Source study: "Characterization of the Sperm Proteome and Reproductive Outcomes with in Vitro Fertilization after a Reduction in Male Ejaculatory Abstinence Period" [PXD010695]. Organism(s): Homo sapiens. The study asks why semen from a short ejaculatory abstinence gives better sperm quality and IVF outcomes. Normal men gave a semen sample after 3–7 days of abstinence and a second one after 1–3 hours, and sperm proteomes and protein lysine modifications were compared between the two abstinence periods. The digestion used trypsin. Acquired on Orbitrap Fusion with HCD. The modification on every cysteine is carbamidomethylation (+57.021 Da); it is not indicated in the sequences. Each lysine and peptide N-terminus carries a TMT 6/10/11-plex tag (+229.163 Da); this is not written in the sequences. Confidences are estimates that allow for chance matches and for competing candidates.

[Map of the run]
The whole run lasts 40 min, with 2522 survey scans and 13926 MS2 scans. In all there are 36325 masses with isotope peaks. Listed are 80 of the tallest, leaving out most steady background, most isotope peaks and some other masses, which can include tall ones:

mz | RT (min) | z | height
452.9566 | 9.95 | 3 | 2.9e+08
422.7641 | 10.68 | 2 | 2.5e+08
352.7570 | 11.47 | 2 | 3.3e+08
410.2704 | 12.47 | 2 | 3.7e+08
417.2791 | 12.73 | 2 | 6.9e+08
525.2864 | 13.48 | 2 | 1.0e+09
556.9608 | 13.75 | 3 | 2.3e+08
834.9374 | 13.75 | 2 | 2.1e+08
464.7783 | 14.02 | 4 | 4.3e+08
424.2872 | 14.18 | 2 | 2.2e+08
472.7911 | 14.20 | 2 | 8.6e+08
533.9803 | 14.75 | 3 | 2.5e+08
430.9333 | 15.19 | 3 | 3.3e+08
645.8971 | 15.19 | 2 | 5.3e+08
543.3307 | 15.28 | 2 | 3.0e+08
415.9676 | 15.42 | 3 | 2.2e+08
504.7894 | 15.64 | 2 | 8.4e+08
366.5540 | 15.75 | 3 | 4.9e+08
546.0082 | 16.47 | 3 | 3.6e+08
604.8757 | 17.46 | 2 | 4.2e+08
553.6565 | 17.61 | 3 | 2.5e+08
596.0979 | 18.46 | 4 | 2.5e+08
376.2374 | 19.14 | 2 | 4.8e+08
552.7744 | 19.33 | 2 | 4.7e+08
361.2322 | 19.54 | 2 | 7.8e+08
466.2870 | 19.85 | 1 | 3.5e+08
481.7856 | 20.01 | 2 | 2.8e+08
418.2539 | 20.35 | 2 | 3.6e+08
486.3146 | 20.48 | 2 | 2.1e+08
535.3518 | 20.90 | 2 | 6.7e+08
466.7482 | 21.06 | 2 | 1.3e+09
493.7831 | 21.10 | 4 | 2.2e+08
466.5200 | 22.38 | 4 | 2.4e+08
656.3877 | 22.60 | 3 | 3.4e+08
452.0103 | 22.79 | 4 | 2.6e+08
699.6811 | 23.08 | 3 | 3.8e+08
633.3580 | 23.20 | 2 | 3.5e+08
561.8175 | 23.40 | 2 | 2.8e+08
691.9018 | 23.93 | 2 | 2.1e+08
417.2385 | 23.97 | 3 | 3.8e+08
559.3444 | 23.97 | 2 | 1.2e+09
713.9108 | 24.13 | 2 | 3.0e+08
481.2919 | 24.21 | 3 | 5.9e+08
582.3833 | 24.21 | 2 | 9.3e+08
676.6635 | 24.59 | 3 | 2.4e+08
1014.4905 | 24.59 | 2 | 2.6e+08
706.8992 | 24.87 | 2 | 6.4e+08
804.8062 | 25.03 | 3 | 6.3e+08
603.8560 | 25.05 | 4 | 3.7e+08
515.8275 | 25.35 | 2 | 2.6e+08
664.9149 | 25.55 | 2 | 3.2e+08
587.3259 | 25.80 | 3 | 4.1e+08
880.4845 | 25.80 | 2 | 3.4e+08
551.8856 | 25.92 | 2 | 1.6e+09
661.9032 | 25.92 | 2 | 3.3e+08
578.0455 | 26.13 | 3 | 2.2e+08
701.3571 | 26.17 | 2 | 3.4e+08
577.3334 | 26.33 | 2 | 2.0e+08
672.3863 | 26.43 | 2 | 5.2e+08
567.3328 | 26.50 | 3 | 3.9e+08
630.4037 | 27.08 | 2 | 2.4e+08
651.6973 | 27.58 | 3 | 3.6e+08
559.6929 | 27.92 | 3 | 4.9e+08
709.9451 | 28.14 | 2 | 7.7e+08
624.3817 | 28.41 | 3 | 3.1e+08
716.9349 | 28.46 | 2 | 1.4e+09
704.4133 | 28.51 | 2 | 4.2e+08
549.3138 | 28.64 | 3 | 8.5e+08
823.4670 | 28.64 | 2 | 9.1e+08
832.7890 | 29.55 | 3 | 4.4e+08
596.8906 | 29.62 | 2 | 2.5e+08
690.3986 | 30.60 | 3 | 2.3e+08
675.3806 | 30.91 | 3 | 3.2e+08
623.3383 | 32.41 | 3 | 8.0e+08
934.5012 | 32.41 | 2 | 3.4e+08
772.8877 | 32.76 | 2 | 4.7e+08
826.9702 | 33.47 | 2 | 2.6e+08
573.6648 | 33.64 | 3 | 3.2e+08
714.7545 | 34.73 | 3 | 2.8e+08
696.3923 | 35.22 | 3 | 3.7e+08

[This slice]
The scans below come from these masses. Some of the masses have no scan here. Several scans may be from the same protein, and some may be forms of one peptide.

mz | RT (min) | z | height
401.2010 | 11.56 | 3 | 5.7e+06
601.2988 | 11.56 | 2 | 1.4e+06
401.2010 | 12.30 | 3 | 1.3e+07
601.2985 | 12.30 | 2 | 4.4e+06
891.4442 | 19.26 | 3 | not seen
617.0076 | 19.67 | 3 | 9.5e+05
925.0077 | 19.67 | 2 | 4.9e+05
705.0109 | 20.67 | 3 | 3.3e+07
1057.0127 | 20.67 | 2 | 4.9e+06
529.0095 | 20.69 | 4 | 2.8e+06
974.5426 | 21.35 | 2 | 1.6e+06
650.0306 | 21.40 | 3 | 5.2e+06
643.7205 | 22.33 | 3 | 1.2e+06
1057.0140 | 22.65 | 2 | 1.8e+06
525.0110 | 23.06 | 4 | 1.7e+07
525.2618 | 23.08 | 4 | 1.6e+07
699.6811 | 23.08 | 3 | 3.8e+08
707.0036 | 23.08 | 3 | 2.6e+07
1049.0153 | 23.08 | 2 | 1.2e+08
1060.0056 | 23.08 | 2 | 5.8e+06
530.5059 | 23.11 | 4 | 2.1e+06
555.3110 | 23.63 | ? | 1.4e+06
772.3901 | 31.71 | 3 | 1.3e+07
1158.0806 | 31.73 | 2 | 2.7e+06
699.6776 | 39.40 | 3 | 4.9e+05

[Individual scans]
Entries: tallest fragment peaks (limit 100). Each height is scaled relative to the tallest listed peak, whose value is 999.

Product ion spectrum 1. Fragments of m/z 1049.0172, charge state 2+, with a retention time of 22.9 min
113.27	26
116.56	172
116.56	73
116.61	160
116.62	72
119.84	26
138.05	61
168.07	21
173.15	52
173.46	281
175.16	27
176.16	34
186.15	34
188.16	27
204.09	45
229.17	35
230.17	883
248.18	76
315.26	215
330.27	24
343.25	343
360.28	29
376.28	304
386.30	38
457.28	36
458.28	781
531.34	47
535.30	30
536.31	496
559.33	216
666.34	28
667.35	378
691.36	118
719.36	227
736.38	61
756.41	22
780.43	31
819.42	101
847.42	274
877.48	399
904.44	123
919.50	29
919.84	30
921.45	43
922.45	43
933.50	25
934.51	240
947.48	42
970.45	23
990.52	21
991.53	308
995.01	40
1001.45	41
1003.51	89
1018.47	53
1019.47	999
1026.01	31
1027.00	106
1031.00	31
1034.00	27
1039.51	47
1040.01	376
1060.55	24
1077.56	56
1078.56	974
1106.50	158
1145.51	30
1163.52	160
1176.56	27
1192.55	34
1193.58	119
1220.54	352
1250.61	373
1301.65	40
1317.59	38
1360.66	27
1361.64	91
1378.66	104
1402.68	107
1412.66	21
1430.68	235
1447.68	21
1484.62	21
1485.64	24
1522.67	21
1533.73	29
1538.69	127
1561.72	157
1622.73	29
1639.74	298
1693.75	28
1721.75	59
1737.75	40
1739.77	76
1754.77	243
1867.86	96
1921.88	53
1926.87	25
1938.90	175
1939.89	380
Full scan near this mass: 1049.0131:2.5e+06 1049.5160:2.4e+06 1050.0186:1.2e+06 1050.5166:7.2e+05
Ranked matches:
1. IDTCQGDSGGPLMCK	very high, 99%
Source protein: Acrosin (ACR, P10323)
Explained peaks: intact tag at 230.17, a1 at 315.26, b1 at 343.25, y1 at 376.28, b2 at 458.28, a3 at 531.34, y2 at 536.31, b3 at 559.33, y3 at 667.35, a4 at 691.36, b4 at 719.36, y4 at 780.43, a5 at 819.42, b5 at 847.42, y5 at 877.48, b6 at 904.44, y6 at 934.51, y7 at 991.53, b7-H2O at 1001.45, b7 at 1019.47, precursor-H2O++ at 1040.01, y8-H2O at 1060.55, y8 at 1078.56, b8 at 1106.50, b9-H2O at 1145.51, b9 at 1163.52, y9-NH3 at 1176.56, a10 at 1192.55, y9 at 1193.58, b10 at 1220.54, y10 at 1250.61, b11 at 1317.59, y11-H2O at 1360.66, y11-NH3 at 1361.64, y11 at 1378.66, a12 at 1402.68, b12-H2O at 1412.66, b12 at 1430.68, a13 at 1533.73, y12 at 1538.69, b13 at 1561.72, y13 at 1639.74, a14 at 1693.75, b14 at 1721.75, y14-NH3 at 1737.75, y14 at 1754.77

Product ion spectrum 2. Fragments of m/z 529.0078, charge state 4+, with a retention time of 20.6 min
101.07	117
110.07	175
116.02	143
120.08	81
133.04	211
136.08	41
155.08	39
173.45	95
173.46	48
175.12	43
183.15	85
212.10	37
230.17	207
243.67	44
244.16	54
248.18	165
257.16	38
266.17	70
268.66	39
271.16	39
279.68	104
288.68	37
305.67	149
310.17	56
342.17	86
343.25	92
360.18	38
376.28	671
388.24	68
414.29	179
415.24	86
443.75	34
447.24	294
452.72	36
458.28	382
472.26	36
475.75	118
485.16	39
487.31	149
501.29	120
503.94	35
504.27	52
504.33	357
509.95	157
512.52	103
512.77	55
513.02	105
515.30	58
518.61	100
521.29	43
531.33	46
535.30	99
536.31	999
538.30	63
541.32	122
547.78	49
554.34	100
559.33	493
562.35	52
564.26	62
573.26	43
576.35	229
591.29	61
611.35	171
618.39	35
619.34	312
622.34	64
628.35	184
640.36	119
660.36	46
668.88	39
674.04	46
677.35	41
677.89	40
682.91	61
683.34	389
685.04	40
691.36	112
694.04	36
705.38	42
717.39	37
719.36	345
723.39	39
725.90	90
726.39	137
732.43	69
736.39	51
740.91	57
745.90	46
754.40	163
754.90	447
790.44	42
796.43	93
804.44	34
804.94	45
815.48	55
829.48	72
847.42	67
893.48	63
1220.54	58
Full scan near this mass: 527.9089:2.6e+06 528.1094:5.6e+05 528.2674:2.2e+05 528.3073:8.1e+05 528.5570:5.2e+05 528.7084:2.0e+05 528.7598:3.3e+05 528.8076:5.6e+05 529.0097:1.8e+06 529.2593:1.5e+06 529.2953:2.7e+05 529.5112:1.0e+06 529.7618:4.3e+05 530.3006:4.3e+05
Compared with scan 1, the neutral mass is about 15.98 Da heavier. Recurring here: scan 1's b1, b2, b3, b4, b5, b10, y1 and y2. Shifted by that mass: scan 1's y3 to 683.34, y4 to 796.43, y5 to 893.48.
Ranked matches:
1. IDTCQGDSGGPLM(ox)CK	very high, 99%
Source protein: Acrosin (ACR, P10323)
Explained peaks: Imm-Q at 101.07, Imm-C(cam) at 133.04, GGP internal at 212.10, intact tag at 230.17, y2++ at 268.66, y3-CH4SO++ at 310.17, y3++ at 342.17, b1 at 343.25, y1 at 376.28, y5-CH4SO++ at 415.24, y6-CH4SO++ at 443.75, y5++ at 447.24, b2 at 458.28, y7-CH4SO++ at 472.26, y6++ at 475.75, y7++ at 504.27, a3 at 531.33, y2 at 536.31, b3-H2O at 541.32, y8++ at 547.78, b3 at 559.33, y3-CH4SO at 619.34, y3 at 683.34, a4 at 691.36, b4 at 719.36, y4-CH4SO at 732.43, y4 at 796.43, y5-CH4SO at 829.48, b5 at 847.42, y5 at 893.48, b10 at 1220.54

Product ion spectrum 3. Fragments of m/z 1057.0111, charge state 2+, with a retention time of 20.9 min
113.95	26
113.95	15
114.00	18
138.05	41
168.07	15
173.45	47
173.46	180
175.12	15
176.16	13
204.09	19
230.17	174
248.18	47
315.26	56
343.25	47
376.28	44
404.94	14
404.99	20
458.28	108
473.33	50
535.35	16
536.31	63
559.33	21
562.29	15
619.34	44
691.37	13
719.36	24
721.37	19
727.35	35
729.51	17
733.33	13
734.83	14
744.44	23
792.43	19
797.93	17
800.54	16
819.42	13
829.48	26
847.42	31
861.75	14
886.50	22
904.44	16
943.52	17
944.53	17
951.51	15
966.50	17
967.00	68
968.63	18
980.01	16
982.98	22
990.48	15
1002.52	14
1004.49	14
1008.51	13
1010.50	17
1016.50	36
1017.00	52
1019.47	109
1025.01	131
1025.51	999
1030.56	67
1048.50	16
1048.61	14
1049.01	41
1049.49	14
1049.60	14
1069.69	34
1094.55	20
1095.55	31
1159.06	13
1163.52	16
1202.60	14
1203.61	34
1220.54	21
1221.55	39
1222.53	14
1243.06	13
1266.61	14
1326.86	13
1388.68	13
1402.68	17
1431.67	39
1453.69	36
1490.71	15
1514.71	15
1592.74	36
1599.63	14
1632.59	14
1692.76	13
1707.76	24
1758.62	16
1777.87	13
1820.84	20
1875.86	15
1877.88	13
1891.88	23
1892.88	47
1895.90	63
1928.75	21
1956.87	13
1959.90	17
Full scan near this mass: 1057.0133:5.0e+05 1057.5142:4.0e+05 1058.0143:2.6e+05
Same neutral mass as scan 2, in a different charge state and at about the same time. The peaks in common include scan 2's b1, b2, b3, b4, b5, b10, y1 and y2.
Ranked matches:
1. IDTCQGDSGGPLM(ox)CK	very high, 99%
Source protein: Acrosin (ACR, P10323)
Explained peaks: intact tag at 230.17, a1 at 315.26, b1 at 343.25, y1 at 376.28, b2 at 458.28, y2 at 536.31, b3 at 559.33, y3-CH4SO at 619.34, b4 at 719.36, a5 at 819.42, y5-CH4SO at 829.48, b5 at 847.42, y6-CH4SO at 886.50, b6 at 904.44, y7-CH4SO at 943.52, y7-CH4SO isotope at 944.53, b7 at 1019.47, precursor-CH4SO++ at 1025.01, y8-CH4SO at 1030.56, precursor-NH3++ at 1048.50, y8 at 1094.55, b9 at 1163.52, y10-CH4SO at 1202.60, b10 at 1220.54, y10 at 1266.61

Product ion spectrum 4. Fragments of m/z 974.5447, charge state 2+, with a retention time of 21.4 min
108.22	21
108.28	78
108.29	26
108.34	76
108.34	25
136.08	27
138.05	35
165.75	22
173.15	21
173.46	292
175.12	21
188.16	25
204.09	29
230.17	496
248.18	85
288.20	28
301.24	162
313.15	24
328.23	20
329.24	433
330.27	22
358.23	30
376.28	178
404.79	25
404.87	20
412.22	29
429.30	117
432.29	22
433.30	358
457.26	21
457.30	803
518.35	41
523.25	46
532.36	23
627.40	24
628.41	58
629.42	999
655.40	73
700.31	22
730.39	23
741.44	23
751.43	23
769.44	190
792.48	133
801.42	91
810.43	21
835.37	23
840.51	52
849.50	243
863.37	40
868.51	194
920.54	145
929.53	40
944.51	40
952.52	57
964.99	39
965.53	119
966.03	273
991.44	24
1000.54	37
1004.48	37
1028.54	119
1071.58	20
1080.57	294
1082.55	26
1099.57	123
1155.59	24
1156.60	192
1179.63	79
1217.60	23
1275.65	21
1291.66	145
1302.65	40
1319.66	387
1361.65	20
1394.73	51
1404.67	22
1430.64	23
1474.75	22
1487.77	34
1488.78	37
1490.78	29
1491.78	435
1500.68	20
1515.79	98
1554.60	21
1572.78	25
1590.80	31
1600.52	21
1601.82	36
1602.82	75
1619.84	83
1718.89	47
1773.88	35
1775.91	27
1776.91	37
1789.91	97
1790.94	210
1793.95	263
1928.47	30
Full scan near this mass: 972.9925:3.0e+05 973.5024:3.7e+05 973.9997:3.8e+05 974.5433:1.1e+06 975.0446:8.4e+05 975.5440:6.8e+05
Ranked matches:
1. VQPTNVCAGYPVGK	very high, 99%
Source protein: Acrosin (ACR, P10323)
Explained peaks: Imm-Y at 136.08, intact tag at 230.17, a1 at 301.24, PTN internal at 313.15, b1 at 329.24, y1 at 376.28, PTNV internal at 412.22, a2 at 429.30, y2 at 433.30, b2 at 457.30, y3 at 532.36, a4 at 627.40, y4 at 629.42, b4 at 655.40, a5 at 741.44, b5-H2O at 751.43, b5 at 769.44, y5 at 792.48, y13-H2O++ at 801.42, y13++ at 810.43, a6 at 840.51, y6 at 849.50, b6 at 868.51, y7 at 920.54, precursor-H2O++ at 965.53, precursor-NH3++ at 966.03, a7 at 1000.54, b7 at 1028.54, a8 at 1071.58, y8 at 1080.57, b8-NH3 at 1082.55, b8 at 1099.57, b9 at 1156.60, y9 at 1179.63, a10 at 1291.66, b10 at 1319.66, y11 at 1394.73, y12-NH3 at 1474.75, y12 at 1491.78, b12 at 1515.79, y13-H2O at 1601.82, y13-NH3 at 1602.82, y13 at 1619.84

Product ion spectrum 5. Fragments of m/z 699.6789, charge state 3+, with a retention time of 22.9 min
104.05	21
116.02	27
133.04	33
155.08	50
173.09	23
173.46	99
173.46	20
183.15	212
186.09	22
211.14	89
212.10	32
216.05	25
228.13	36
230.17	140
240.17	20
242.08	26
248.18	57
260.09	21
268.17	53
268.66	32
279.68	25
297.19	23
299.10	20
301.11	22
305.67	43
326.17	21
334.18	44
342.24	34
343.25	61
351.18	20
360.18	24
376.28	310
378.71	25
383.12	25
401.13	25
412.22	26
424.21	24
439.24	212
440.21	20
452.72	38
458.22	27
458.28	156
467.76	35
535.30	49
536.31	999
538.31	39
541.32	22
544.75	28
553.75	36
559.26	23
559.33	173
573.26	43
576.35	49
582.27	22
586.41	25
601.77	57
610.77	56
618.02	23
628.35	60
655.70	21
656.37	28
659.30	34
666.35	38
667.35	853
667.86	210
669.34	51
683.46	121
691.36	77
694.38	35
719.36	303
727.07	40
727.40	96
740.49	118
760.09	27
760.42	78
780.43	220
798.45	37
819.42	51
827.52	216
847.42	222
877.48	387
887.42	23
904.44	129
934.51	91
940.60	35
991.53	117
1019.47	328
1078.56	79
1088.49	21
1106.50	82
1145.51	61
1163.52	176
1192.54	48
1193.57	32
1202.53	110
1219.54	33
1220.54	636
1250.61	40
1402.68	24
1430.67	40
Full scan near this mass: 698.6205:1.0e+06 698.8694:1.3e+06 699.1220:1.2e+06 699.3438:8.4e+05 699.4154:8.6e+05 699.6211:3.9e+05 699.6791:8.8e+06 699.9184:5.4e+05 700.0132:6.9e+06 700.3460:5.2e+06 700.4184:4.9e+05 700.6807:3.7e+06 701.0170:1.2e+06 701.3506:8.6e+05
Same neutral mass as scan 1, in a different charge state and at about the same time. The peaks in common include that scan's y2, y3, y4, y5, y6, y7, y8 and y10.
Ranked matches:
1. IDTCQGDSGGPLMCK	very high, 99%
Source protein: Acrosin (ACR, P10323)
Explained peaks: Imm-M at 104.05, Imm-C(cam) at 133.04, GP internal at 155.08, PL-CO internal at 183.15, QG internal at 186.09, PL internal at 211.14, GGP internal at 212.10, intact tag at 230.17, GDS-H2O internal at 242.08, GDS internal at 260.09, GPL internal at 268.17, y2++ at 268.66, QGD internal at 301.11, y3++ at 334.18, b1 at 343.25, y1 at 376.28, y5++ at 439.24, b2 at 458.28, y6++ at 467.76, y2 at 536.31, b3-H2O at 541.32, b3 at 559.33, y3 at 667.35, a4 at 691.36, b4 at 719.36, y4 at 780.43, a5 at 819.42, b5 at 847.42, y5 at 877.48, b6-NH3 at 887.42, b6 at 904.44, y6 at 934.51, y7 at 991.53, b7 at 1019.47, y8 at 1078.56, b8-H2O at 1088.49, b8 at 1106.50, b9-H2O at 1145.51, b9 at 1163.52, a10 at 1192.54, b10-H2O at 1202.53, b10 at 1220.54, y10 at 1250.61, a12 at 1402.68, b12 at 1430.67

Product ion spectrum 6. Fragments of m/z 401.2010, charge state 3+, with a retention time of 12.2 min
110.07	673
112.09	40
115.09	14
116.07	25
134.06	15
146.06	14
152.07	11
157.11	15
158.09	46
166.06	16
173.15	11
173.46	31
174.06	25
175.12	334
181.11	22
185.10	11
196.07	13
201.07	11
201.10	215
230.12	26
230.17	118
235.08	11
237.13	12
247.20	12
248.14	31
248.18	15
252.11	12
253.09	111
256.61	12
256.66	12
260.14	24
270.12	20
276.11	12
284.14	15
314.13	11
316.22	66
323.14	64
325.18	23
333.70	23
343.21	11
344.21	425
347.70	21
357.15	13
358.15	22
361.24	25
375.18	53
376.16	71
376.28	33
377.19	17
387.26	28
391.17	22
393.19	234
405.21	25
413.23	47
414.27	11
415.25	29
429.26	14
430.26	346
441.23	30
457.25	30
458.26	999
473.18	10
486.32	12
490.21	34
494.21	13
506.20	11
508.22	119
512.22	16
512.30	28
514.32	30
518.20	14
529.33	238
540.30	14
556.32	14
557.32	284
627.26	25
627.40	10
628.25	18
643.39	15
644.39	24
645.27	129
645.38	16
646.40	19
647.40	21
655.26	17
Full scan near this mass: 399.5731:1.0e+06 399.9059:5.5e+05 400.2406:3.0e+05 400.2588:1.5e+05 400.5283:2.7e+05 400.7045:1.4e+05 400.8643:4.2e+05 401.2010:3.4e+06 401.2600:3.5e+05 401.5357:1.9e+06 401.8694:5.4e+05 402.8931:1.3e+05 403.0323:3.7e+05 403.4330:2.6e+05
Ranked matches:
1. NNVHDW(diox)R	high, 90%
Source protein: Acrosin (ACR, P10323)
Explained peaks: Imm-H at 110.07, Imm-R-NH3 at 112.09, y1-H2O at 157.11, y1-NH3 at 158.09, y1 at 175.12, intact tag at 230.17, VH internal at 237.13, HD internal at 253.09, y4-H2O++ at 314.13, a1 at 316.22, y4++ at 323.14, b1 at 344.21, b4++ at 347.70, y2-H2O at 375.18, y2-NH3 at 376.16, y2 at 393.19, b5++ at 405.21, a2 at 430.26, b2-NH3 at 441.23, b2 at 458.26, y3-H2O at 490.21, y3 at 508.22, a3 at 529.33, b3-NH3 at 540.30, b3 at 557.32, y4-H2O at 627.26, y4-NH3 at 628.25, y4 at 645.27

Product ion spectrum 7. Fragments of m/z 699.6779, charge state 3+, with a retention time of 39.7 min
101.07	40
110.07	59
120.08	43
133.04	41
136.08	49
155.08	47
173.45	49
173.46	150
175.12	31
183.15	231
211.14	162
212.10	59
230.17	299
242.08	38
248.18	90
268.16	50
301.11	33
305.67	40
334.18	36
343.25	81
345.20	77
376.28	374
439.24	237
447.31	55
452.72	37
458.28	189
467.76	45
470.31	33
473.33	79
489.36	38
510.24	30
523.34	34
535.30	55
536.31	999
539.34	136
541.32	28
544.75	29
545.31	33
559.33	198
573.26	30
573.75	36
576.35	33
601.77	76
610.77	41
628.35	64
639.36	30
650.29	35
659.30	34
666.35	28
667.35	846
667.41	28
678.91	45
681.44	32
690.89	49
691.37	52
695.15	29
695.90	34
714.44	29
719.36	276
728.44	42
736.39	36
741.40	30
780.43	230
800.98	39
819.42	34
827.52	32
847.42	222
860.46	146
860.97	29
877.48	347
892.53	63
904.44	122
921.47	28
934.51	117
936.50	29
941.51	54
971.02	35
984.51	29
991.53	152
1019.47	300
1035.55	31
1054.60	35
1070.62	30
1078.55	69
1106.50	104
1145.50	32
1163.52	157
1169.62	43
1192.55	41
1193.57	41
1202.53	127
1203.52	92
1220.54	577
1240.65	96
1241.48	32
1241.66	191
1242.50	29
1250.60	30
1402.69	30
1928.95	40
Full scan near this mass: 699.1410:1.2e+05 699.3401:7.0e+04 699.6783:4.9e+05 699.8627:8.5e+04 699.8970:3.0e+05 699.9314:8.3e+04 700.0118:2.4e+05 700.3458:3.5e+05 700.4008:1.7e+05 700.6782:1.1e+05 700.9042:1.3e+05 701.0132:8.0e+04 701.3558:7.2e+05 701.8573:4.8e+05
Same precursor as scan 5, but 17 min later. Recurring here: scan 5's y4, y5, y5++, y6, y6++, y7, y8 and y10.
Ranked matches:
1. IDTCQGDSGGPLMCK	very high, 99%
Source protein: Acrosin (ACR, P10323)
Explained peaks: Imm-Q at 101.07, Imm-C(cam) at 133.04, GP internal at 155.08, PL-CO internal at 183.15, PL internal at 211.14, GGP internal at 212.10, intact tag at 230.17, GPL internal at 268.16, QGD internal at 301.11, y3++ at 334.18, b1 at 343.25, y1 at 376.28, y5++ at 439.24, b2 at 458.28, y6++ at 467.76, y2 at 536.31, b3-H2O at 541.32, b3 at 559.33, y3 at 667.35, a4 at 691.37, b4 at 719.36, y4 at 780.43, a5 at 819.42, b5 at 847.42, y5-NH3 at 860.46, y5 at 877.48, b6 at 904.44, y6 at 934.51, y7 at 991.53, b7 at 1019.47, y8 at 1078.55, b8 at 1106.50, b9-H2O at 1145.50, b9 at 1163.52, a10 at 1192.55, b10-H2O at 1202.53, b10-NH3 at 1203.52, b10 at 1220.54, y10 at 1250.60

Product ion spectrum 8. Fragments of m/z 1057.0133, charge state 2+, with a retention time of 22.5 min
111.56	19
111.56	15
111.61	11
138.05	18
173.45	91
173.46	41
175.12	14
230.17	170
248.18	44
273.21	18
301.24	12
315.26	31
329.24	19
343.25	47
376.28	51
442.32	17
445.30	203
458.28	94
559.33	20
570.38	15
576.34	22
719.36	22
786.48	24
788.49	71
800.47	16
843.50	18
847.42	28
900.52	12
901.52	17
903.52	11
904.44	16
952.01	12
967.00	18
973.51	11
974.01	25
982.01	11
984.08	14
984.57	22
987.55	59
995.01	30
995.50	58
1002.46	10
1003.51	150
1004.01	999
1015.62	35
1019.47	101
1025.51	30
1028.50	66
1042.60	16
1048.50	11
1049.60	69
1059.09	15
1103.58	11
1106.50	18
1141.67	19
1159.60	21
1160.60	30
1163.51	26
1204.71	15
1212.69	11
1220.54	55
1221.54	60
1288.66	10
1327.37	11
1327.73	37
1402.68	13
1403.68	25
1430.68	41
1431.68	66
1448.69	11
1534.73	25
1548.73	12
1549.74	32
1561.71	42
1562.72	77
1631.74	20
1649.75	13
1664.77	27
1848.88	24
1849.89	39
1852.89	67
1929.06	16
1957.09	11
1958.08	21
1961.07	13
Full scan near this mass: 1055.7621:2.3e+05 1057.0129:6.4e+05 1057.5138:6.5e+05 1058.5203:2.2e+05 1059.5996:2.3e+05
The same precursor as scan 3, but 2 min later. Recurring here: scan 3's b3, b4, b5, b6, b7, b9, b10 and y1.
Ranked matches:
1. IDTCQGDSGGPLM(ox)CK	high, 90%
Source protein: Acrosin (ACR, P10323)
Explained peaks: intact tag at 230.17, a1 at 315.26, b1 at 343.25, y1 at 376.28, b2 at 458.28, b3 at 559.33, b4 at 719.36, b5 at 847.42, b6 at 904.44, b7 at 1019.47, precursor-NH3++ at 1048.50, b8 at 1106.50, b9 at 1163.51, b10 at 1220.54, b10 isotope at 1221.54, a12 at 1402.68, b12 at 1430.68, b12 isotope at 1431.68

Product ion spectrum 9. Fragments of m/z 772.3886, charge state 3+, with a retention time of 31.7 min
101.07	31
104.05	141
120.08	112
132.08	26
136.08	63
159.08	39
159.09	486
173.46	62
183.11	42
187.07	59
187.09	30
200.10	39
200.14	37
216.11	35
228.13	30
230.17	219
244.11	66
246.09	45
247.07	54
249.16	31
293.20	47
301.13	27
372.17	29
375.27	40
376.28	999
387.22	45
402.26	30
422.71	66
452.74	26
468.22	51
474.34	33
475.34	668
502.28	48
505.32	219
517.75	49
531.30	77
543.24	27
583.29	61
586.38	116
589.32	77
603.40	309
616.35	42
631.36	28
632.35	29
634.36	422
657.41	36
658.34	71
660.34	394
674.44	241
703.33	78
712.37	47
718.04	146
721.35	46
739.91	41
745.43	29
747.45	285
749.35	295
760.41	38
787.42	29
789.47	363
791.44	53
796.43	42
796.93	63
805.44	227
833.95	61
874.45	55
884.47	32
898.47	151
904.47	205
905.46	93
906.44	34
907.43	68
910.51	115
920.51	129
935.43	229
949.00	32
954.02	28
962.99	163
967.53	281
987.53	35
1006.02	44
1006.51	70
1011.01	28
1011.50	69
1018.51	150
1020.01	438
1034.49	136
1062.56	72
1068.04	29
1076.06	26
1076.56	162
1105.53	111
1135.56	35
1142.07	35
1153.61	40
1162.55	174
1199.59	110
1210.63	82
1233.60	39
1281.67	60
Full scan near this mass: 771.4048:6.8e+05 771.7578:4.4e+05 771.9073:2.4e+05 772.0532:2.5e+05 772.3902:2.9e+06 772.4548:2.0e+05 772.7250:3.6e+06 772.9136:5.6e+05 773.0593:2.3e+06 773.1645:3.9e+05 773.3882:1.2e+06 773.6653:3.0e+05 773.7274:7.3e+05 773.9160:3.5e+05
Ranked matches:
1. GSQSCWVAGWGYIEEK	very high, 99%
Source protein: Acrosin (ACR, P10323)
Explained peaks: Imm-Q at 101.07, Imm-Y at 136.08, Imm-W at 159.09, VAG internal at 228.13, intact tag at 230.17, GWG internal at 301.13, AGWG internal at 372.17, y1 at 376.28, b3 at 502.28, y2 at 505.32, b4 at 589.32, y3-H2O at 616.35, y3 at 634.36, a5 at 721.35, y4 at 747.45, b5 at 749.35, a6 at 907.43, y5 at 910.51, b6 at 935.43, y6 at 967.53, b7 at 1034.49, b8 at 1105.53, y7 at 1153.61, b9 at 1162.55, y8 at 1210.63, y9 at 1281.67

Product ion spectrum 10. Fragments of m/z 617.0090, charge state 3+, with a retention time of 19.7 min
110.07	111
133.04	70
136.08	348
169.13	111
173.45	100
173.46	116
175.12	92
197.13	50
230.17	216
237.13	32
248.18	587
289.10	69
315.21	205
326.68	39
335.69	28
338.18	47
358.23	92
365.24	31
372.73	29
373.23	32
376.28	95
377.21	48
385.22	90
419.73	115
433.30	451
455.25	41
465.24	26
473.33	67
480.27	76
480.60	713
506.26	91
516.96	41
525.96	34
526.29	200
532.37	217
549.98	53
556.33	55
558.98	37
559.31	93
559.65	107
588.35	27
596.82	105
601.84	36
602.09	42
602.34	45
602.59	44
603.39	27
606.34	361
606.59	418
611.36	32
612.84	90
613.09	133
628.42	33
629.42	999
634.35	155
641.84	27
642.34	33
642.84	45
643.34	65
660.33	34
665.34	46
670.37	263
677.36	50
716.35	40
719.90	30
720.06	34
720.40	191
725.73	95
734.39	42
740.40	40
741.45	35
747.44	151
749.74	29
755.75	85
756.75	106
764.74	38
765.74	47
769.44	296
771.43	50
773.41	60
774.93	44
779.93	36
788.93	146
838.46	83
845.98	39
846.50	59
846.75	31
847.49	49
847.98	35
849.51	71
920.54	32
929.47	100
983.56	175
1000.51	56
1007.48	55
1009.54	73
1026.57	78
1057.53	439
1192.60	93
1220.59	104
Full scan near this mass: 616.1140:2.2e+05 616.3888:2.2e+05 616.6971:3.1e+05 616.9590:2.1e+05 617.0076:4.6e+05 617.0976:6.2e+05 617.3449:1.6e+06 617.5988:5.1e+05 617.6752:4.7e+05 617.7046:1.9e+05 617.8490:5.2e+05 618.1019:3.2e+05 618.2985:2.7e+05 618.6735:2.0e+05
Against scan 4, this peptide measures about 99.07 Da lighter. Recurring here: scan 4's y1, y2, y3, y4, y6 and y7. Shifted by that mass: scan 4's b2 to 358.23 (b1 here), b4 to 556.33 (b3 here), b5 to 670.37 (b4 here), b6 to 769.44 (b5 here), b7 to 929.47 (b6 here).
Ranked matches:
1. QPTNVCAGYPVGK	very high, 99%
Source protein: Acrosin (ACR, P10323)
Explained peaks: Imm-C(cam) at 133.04, Imm-Y at 136.08, intact tag at 230.17, CAG internal at 289.10, y4++ at 315.21, b1 at 358.23, y1 at 376.28, y2 at 433.30, y3 at 532.37, b3 at 556.33, y4 at 629.42, b4 at 670.37, a5 at 741.45, b5 at 769.44, y6 at 849.51, y7 at 920.54, b6 at 929.47, b7 at 1000.51, b8 at 1057.53, a9 at 1192.60, b9 at 1220.59

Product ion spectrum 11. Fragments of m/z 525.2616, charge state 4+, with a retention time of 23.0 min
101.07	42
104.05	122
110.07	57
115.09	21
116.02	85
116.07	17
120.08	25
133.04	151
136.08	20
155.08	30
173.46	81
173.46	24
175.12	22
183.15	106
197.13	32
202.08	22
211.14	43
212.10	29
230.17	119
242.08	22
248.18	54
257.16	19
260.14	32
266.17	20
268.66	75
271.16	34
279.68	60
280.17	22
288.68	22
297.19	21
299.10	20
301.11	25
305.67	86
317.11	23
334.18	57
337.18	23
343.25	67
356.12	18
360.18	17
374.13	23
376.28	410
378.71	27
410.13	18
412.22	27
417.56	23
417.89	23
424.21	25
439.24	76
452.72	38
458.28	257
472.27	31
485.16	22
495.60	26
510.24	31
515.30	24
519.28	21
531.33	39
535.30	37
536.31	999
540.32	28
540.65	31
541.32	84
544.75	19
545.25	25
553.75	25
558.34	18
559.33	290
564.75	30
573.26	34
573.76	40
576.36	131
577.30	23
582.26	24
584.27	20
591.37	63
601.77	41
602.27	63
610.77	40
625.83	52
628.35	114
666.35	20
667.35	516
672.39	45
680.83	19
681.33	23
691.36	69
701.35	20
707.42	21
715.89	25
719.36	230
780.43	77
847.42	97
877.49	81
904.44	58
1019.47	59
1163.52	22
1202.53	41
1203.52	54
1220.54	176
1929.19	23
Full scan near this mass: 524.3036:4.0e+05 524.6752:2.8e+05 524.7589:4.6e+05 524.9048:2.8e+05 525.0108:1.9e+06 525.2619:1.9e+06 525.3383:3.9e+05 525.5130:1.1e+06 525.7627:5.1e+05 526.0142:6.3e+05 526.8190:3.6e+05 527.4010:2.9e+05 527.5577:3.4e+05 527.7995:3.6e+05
Ranked matches:
1. IDTCQGDSGGPLMCK picked at isotope +1	very high, 99%
Source protein: Acrosin (ACR, P10323)
Explained peaks: Imm-Q at 101.07, Imm-M at 104.05, Imm-C(cam) at 133.04, GP internal at 155.08, PL-CO internal at 183.15, SGG internal at 202.08, PL internal at 211.14, GGP internal at 212.10, intact tag at 230.17, y2-NH3++ at 260.14, y2++ at 268.66, QGD internal at 301.11, GDSG internal at 317.11, y3++ at 334.18, b1 at 343.25, y1 at 376.28, y5++ at 439.24, b2 at 458.28, y2-NH3 at 519.28, a3 at 531.33, y2 at 536.31, b3-H2O at 541.32, b3 at 559.33, y3 at 667.35, y11-H2O++ at 680.83, y11-H2O++ isotope at 681.33, a4 at 691.36, b4-H2O at 701.35, b4 at 719.36, y4 at 780.43, b5 at 847.42, y5 at 877.49, b6 at 904.44, b7 at 1019.47, b9 at 1163.52, b10-H2O at 1202.53, b10-NH3 at 1203.52, b10 at 1220.54

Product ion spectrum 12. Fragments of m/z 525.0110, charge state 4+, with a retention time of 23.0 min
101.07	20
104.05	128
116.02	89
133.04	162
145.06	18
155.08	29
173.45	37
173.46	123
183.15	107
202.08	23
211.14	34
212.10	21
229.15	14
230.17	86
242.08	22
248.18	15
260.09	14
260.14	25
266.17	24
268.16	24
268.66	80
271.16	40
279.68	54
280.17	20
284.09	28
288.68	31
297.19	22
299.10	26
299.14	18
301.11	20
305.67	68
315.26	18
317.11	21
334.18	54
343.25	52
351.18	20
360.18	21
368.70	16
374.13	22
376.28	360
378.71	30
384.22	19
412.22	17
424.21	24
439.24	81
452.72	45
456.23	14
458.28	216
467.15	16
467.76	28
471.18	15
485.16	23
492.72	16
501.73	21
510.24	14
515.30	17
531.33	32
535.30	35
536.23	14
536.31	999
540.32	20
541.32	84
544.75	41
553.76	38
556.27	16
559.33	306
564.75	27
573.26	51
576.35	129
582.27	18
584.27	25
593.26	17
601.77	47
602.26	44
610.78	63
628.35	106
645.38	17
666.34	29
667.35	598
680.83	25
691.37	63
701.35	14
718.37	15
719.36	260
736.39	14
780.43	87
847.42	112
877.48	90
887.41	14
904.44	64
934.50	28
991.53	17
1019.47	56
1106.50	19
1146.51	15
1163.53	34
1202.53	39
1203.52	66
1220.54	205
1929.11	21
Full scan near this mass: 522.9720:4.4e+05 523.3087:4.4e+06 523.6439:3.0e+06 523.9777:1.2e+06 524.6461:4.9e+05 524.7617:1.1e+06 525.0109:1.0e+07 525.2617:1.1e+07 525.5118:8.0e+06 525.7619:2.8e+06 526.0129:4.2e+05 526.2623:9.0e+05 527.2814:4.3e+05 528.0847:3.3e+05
The same neutral mass as scan 5, in a different charge state and at about the same time. Shared peaks include scan 5's y3, y3++, y4, y5, y5++, y6, y6++ and y7.
Ranked matches:
1. IDTCQGDSGGPLMCK	very high, 99%
Source protein: Acrosin (ACR, P10323)
Explained peaks: Imm-Q at 101.07, Imm-M at 104.05, Imm-C(cam) at 133.04, SG internal at 145.06, GP internal at 155.08, PL-CO internal at 183.15, SGG internal at 202.08, PL internal at 211.14, GGP internal at 212.10, intact tag at 230.17, GDS-H2O internal at 242.08, GDS internal at 260.09, y2-NH3++ at 260.14, GPL internal at 268.16, y2++ at 268.66, SGGP internal at 299.14, QGD internal at 301.11, a1 at 315.26, GDSG internal at 317.11, y3++ at 334.18, b1 at 343.25, y1 at 376.28, y5++ at 439.24, b2 at 458.28, y6++ at 467.76, a3 at 531.33, y2 at 536.31, b3-H2O at 541.32, b3 at 559.33, y3 at 667.35, y11-H2O++ at 680.83, a4 at 691.37, b4-H2O at 701.35, b4 at 719.36, y4 at 780.43, b5 at 847.42, y5 at 877.48, b6-NH3 at 887.41, b6 at 904.44, y6 at 934.50, y7 at 991.53, b7 at 1019.47, b8 at 1106.50, b9 at 1163.53, b10-H2O at 1202.53, b10-NH3 at 1203.52, b10 at 1220.54

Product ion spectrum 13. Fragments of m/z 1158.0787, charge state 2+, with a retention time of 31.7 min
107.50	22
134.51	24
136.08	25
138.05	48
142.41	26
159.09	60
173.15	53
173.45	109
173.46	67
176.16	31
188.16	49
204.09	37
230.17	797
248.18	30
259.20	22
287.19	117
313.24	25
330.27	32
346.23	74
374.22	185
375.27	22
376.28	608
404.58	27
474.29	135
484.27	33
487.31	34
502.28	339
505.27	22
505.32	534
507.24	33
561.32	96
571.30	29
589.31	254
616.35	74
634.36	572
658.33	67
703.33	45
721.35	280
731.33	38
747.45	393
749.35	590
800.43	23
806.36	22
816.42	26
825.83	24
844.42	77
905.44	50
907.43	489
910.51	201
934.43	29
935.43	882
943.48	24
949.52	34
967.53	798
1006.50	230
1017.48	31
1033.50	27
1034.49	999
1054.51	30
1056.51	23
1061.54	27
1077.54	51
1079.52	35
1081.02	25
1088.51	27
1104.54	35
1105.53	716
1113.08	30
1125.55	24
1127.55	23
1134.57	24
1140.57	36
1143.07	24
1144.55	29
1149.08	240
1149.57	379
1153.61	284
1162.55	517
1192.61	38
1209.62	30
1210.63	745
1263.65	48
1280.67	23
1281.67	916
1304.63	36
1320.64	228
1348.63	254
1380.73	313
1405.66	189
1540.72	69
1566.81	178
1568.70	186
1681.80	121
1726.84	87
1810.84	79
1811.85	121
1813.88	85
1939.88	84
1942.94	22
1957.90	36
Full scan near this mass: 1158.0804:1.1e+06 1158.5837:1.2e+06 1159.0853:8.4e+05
Same neutral mass as scan 9, in a different charge state and at about the same time. The peaks in common include scan 9's y2, y3, y4, y5, y6, y7, y8 and y9.
Ranked matches:
1. GSQSCWVAGWGYIEEK	very high, 99%
Source protein: Acrosin (ACR, P10323)
Explained peaks: Imm-Y at 136.08, Imm-W at 159.09, intact tag at 230.17, a1 at 259.20, b1 at 287.19, a2 at 346.23, b2 at 374.22, y1 at 376.28, a3 at 474.29, b3-H2O at 484.27, y2-H2O at 487.31, b3 at 502.28, y2 at 505.32, a4 at 561.32, b4-H2O at 571.30, b4 at 589.31, y3-H2O at 616.35, y3 at 634.36, a5 at 721.35, b5-H2O at 731.33, y4 at 747.45, b5 at 749.35, a6 at 907.43, y5 at 910.51, b6 at 935.43, y6-H2O at 949.52, y6 at 967.53, a7 at 1006.50, b7 at 1034.49, a8 at 1077.54, b8-NH3 at 1088.51, b8 at 1105.53, b9-H2O at 1144.55, precursor-H2O++ at 1149.08, precursor-NH3++ at 1149.57, y7 at 1153.61, b9 at 1162.55, y8-H2O at 1192.61, y8 at 1210.63, y9-H2O at 1263.65, y9 at 1281.67, a10 at 1320.64, b10 at 1348.63, y10 at 1380.73, b11 at 1405.66, a12 at 1540.72, y11 at 1566.81, b12 at 1568.70, b13 at 1681.80, y12 at 1726.84, b14 at 1810.84, b14 isotope at 1811.85, y13 at 1813.88, b15 at 1939.88

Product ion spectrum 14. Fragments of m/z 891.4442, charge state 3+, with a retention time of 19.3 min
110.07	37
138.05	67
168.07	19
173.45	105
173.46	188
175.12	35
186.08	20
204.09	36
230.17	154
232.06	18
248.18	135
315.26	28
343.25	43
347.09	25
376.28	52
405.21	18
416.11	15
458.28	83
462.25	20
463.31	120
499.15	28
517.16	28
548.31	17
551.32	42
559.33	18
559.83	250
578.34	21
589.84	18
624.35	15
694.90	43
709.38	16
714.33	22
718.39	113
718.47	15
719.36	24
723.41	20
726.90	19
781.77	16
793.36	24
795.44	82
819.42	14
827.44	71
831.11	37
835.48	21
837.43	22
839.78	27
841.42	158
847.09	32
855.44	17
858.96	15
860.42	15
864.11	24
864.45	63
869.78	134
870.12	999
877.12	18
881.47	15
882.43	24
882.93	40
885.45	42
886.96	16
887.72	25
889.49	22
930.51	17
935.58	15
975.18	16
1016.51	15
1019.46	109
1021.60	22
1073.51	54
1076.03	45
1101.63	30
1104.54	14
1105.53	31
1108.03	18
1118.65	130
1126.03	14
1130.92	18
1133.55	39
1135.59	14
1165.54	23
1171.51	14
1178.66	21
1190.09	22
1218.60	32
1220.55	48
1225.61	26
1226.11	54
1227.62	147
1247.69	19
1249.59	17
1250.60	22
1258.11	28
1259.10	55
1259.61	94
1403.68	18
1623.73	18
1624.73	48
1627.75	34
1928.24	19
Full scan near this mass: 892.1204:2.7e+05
Compared with scan 8, this peptide measures about 559.30 Da heavier. The peaks in common include that scan's b1, b2, b3, b4, b7, b10 and y1.
Ranked matches:
1. IDTCQGDSGGPLM(ox)CKDSK	high, 90%
Source protein: Acrosin (ACR, P10323)
Explained peaks: intact tag at 230.17, a1 at 315.26, b1 at 343.25, y1 at 376.28, b2 at 458.28, y2 at 463.31, y5++ at 548.31, b3 at 559.33, y3 at 578.34, y8-CH4SO++ at 694.90, y8-NH3++ at 718.39, b4 at 719.36, y8++ at 726.90, y11-CH4SO++ at 795.44, y11++ at 827.44, precursor-CH4SO+++ at 870.12, precursor-H2O+++ at 885.45, y4 at 935.58, b7 at 1019.46, y16-CH4SO++ at 1076.03, b16++ at 1105.53, y16++ at 1108.03, y17-CH4SO++ at 1133.55, y17++ at 1165.54, y6-CH4SO at 1178.66, b10 at 1220.55

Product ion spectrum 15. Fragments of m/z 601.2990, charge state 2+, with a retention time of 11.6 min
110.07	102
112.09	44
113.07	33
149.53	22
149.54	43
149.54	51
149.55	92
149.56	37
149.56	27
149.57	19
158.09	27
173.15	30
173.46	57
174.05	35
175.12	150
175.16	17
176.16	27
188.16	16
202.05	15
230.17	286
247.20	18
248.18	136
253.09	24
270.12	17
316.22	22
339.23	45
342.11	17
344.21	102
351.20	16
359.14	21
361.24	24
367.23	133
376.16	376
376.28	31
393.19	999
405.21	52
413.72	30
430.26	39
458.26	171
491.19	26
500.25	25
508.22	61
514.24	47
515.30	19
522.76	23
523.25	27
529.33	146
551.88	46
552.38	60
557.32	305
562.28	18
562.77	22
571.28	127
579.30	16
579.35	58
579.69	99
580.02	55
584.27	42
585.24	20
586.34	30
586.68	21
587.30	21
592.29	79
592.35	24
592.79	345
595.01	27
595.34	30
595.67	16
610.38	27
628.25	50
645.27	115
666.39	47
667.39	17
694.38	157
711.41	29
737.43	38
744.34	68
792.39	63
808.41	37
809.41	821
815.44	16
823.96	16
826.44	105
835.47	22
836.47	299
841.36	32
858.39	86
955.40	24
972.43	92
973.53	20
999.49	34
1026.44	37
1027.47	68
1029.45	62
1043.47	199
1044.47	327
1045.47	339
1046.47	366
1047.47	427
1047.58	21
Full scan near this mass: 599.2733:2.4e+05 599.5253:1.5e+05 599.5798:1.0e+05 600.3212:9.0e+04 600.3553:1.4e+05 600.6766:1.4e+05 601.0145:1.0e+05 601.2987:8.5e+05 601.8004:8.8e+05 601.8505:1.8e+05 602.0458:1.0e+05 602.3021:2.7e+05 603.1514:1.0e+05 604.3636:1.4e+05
The same neutral mass as scan 6, at another charge. The peaks in common include that scan's b1, b2, b3, b5++, y1, y2, y3 and y4.
Ranked matches:
1. NNVHDW(diox)R	high, 90%
Source protein: Acrosin (ACR, P10323)
Explained peaks: Imm-H at 110.07, Imm-R-NH3 at 112.09, y1-NH3 at 158.09, y1 at 175.12, intact tag at 230.17, HD internal at 253.09, a1 at 316.22, b1 at 344.21, y2-NH3 at 376.16, y2 at 393.19, b5++ at 405.21, a2 at 430.26, b2 at 458.26, y3-NH3 at 491.19, y3 at 508.22, b6++ at 514.24, a3 at 529.33, b3 at 557.32, precursor-H2O++ at 592.29, precursor-NH3++ at 592.79, y4-NH3 at 628.25, y4 at 645.27, a4 at 666.39, b4 at 694.38, y5 at 744.34, b5-NH3 at 792.39, b5 at 809.41, y6-NH3 at 841.36, y6 at 858.39

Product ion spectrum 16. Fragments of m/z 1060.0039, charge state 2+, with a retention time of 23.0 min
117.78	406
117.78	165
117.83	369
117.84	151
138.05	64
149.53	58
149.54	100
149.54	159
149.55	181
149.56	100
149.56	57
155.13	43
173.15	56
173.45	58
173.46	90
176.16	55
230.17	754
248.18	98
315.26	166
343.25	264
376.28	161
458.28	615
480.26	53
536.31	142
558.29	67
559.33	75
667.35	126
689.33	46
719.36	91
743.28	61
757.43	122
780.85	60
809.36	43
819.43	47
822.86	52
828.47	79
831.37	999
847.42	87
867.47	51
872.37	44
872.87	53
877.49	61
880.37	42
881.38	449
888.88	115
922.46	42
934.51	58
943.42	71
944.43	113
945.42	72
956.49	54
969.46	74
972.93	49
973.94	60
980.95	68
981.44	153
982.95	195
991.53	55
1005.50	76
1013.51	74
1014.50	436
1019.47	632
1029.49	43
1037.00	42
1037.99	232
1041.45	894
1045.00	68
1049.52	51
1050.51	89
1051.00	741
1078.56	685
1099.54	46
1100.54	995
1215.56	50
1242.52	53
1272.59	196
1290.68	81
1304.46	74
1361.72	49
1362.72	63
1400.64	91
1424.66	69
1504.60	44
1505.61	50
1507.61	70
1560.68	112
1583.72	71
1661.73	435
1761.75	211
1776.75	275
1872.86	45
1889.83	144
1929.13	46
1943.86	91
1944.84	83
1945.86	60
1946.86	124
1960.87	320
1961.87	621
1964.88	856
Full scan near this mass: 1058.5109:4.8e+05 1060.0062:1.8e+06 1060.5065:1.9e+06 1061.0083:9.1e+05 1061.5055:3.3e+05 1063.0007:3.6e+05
Compared with scan 1, the neutral mass is about 21.97 Da heavier. Recurring here: that scan's b5, y1, y2, y3, y5, y6, y7 and y8. Shifted by that mass: scan 1's b7 to 1041.45, b10 to 1242.52, y9 to 1215.56, y10 to 1272.59, y11 to 1400.64.
Ranked matches:
1. IDTCQGDSGGPLMCK with a sodium ion in place of a proton (+21.982 Da) (unlocalised)	high, 90%
Source protein: Acrosin (ACR, P10323)
Explained peaks: intact tag at 230.17, a1 at 315.26, b1 at 343.25, y1 at 376.28, b2 at 458.28, y2 at 536.31, b3 at 559.33, y3 at 667.35, b4 at 719.36, y12++ at 780.85, a5 at 819.43, y13-NH3++ at 822.86, y13++ at 831.37, b5 at 847.42, y5 at 877.49, y14-NH3++ at 880.37, y14++ at 888.88, y6 at 934.51, y7 at 991.53, b7 at 1041.45, precursor-H2O++ at 1051.00, y8 at 1078.56, y9 at 1215.56, b10 at 1242.52, y10 at 1272.59, y11 at 1400.64, y12 at 1560.68, y13 at 1661.73, y14 at 1776.75

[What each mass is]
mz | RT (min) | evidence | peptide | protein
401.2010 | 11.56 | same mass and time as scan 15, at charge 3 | NNVHDW(diox)R | ACR
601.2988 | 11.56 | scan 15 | NNVHDW(diox)R | ACR
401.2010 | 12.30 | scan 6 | NNVHDW(diox)R | ACR
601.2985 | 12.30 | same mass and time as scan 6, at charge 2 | NNVHDW(diox)R | ACR
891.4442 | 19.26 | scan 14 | IDTCQGDSGGPLM(ox)CKDSK | ACR
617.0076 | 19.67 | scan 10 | QPTNVCAGYPVGK | ACR
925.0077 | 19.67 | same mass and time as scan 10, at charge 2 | QPTNVCAGYPVGK | ACR
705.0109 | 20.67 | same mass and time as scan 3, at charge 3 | IDTCQGDSGGPLM(ox)CK | ACR
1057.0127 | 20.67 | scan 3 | IDTCQGDSGGPLM(ox)CK | ACR
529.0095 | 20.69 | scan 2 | IDTCQGDSGGPLM(ox)CK | ACR
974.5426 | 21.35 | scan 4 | VQPTNVCAGYPVGK | ACR
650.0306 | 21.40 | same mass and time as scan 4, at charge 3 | VQPTNVCAGYPVGK | ACR
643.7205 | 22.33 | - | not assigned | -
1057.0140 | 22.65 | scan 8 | IDTCQGDSGGPLM(ox)CK | ACR
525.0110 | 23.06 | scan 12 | IDTCQGDSGGPLMCK | ACR
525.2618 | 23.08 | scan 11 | IDTCQGDSGGPLMCK picked at isotope +1 | ACR
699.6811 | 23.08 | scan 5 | IDTCQGDSGGPLMCK | ACR
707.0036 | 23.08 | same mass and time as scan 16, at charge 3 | IDTCQGDSGGPLMCK + a sodium ion in place of a proton (+21.982 Da) (site open) | ACR
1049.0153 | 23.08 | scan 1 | IDTCQGDSGGPLMCK | ACR
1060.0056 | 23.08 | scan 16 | IDTCQGDSGGPLMCK plus a sodium ion in place of a proton (+21.982 Da), site not determined | ACR
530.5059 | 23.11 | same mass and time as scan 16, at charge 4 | IDTCQGDSGGPLMCK, carrying a sodium ion in place of a proton (+21.982 Da) at an undetermined site | ACR
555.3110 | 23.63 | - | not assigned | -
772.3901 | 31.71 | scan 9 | GSQSCWVAGWGYIEEK | ACR
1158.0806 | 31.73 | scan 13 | GSQSCWVAGWGYIEEK | ACR
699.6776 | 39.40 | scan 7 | IDTCQGDSGGPLMCK | ACR

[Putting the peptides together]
- Scans 1, 2, 3, 4, 5, 6, 7, 8, 9, 10, 11, 12, 13, 14, 15 and 16: 6 peptides of Acrosin (ACR, P10323). These scans cover residues 94-100, 173-188 and 219-250 of its 421 residues.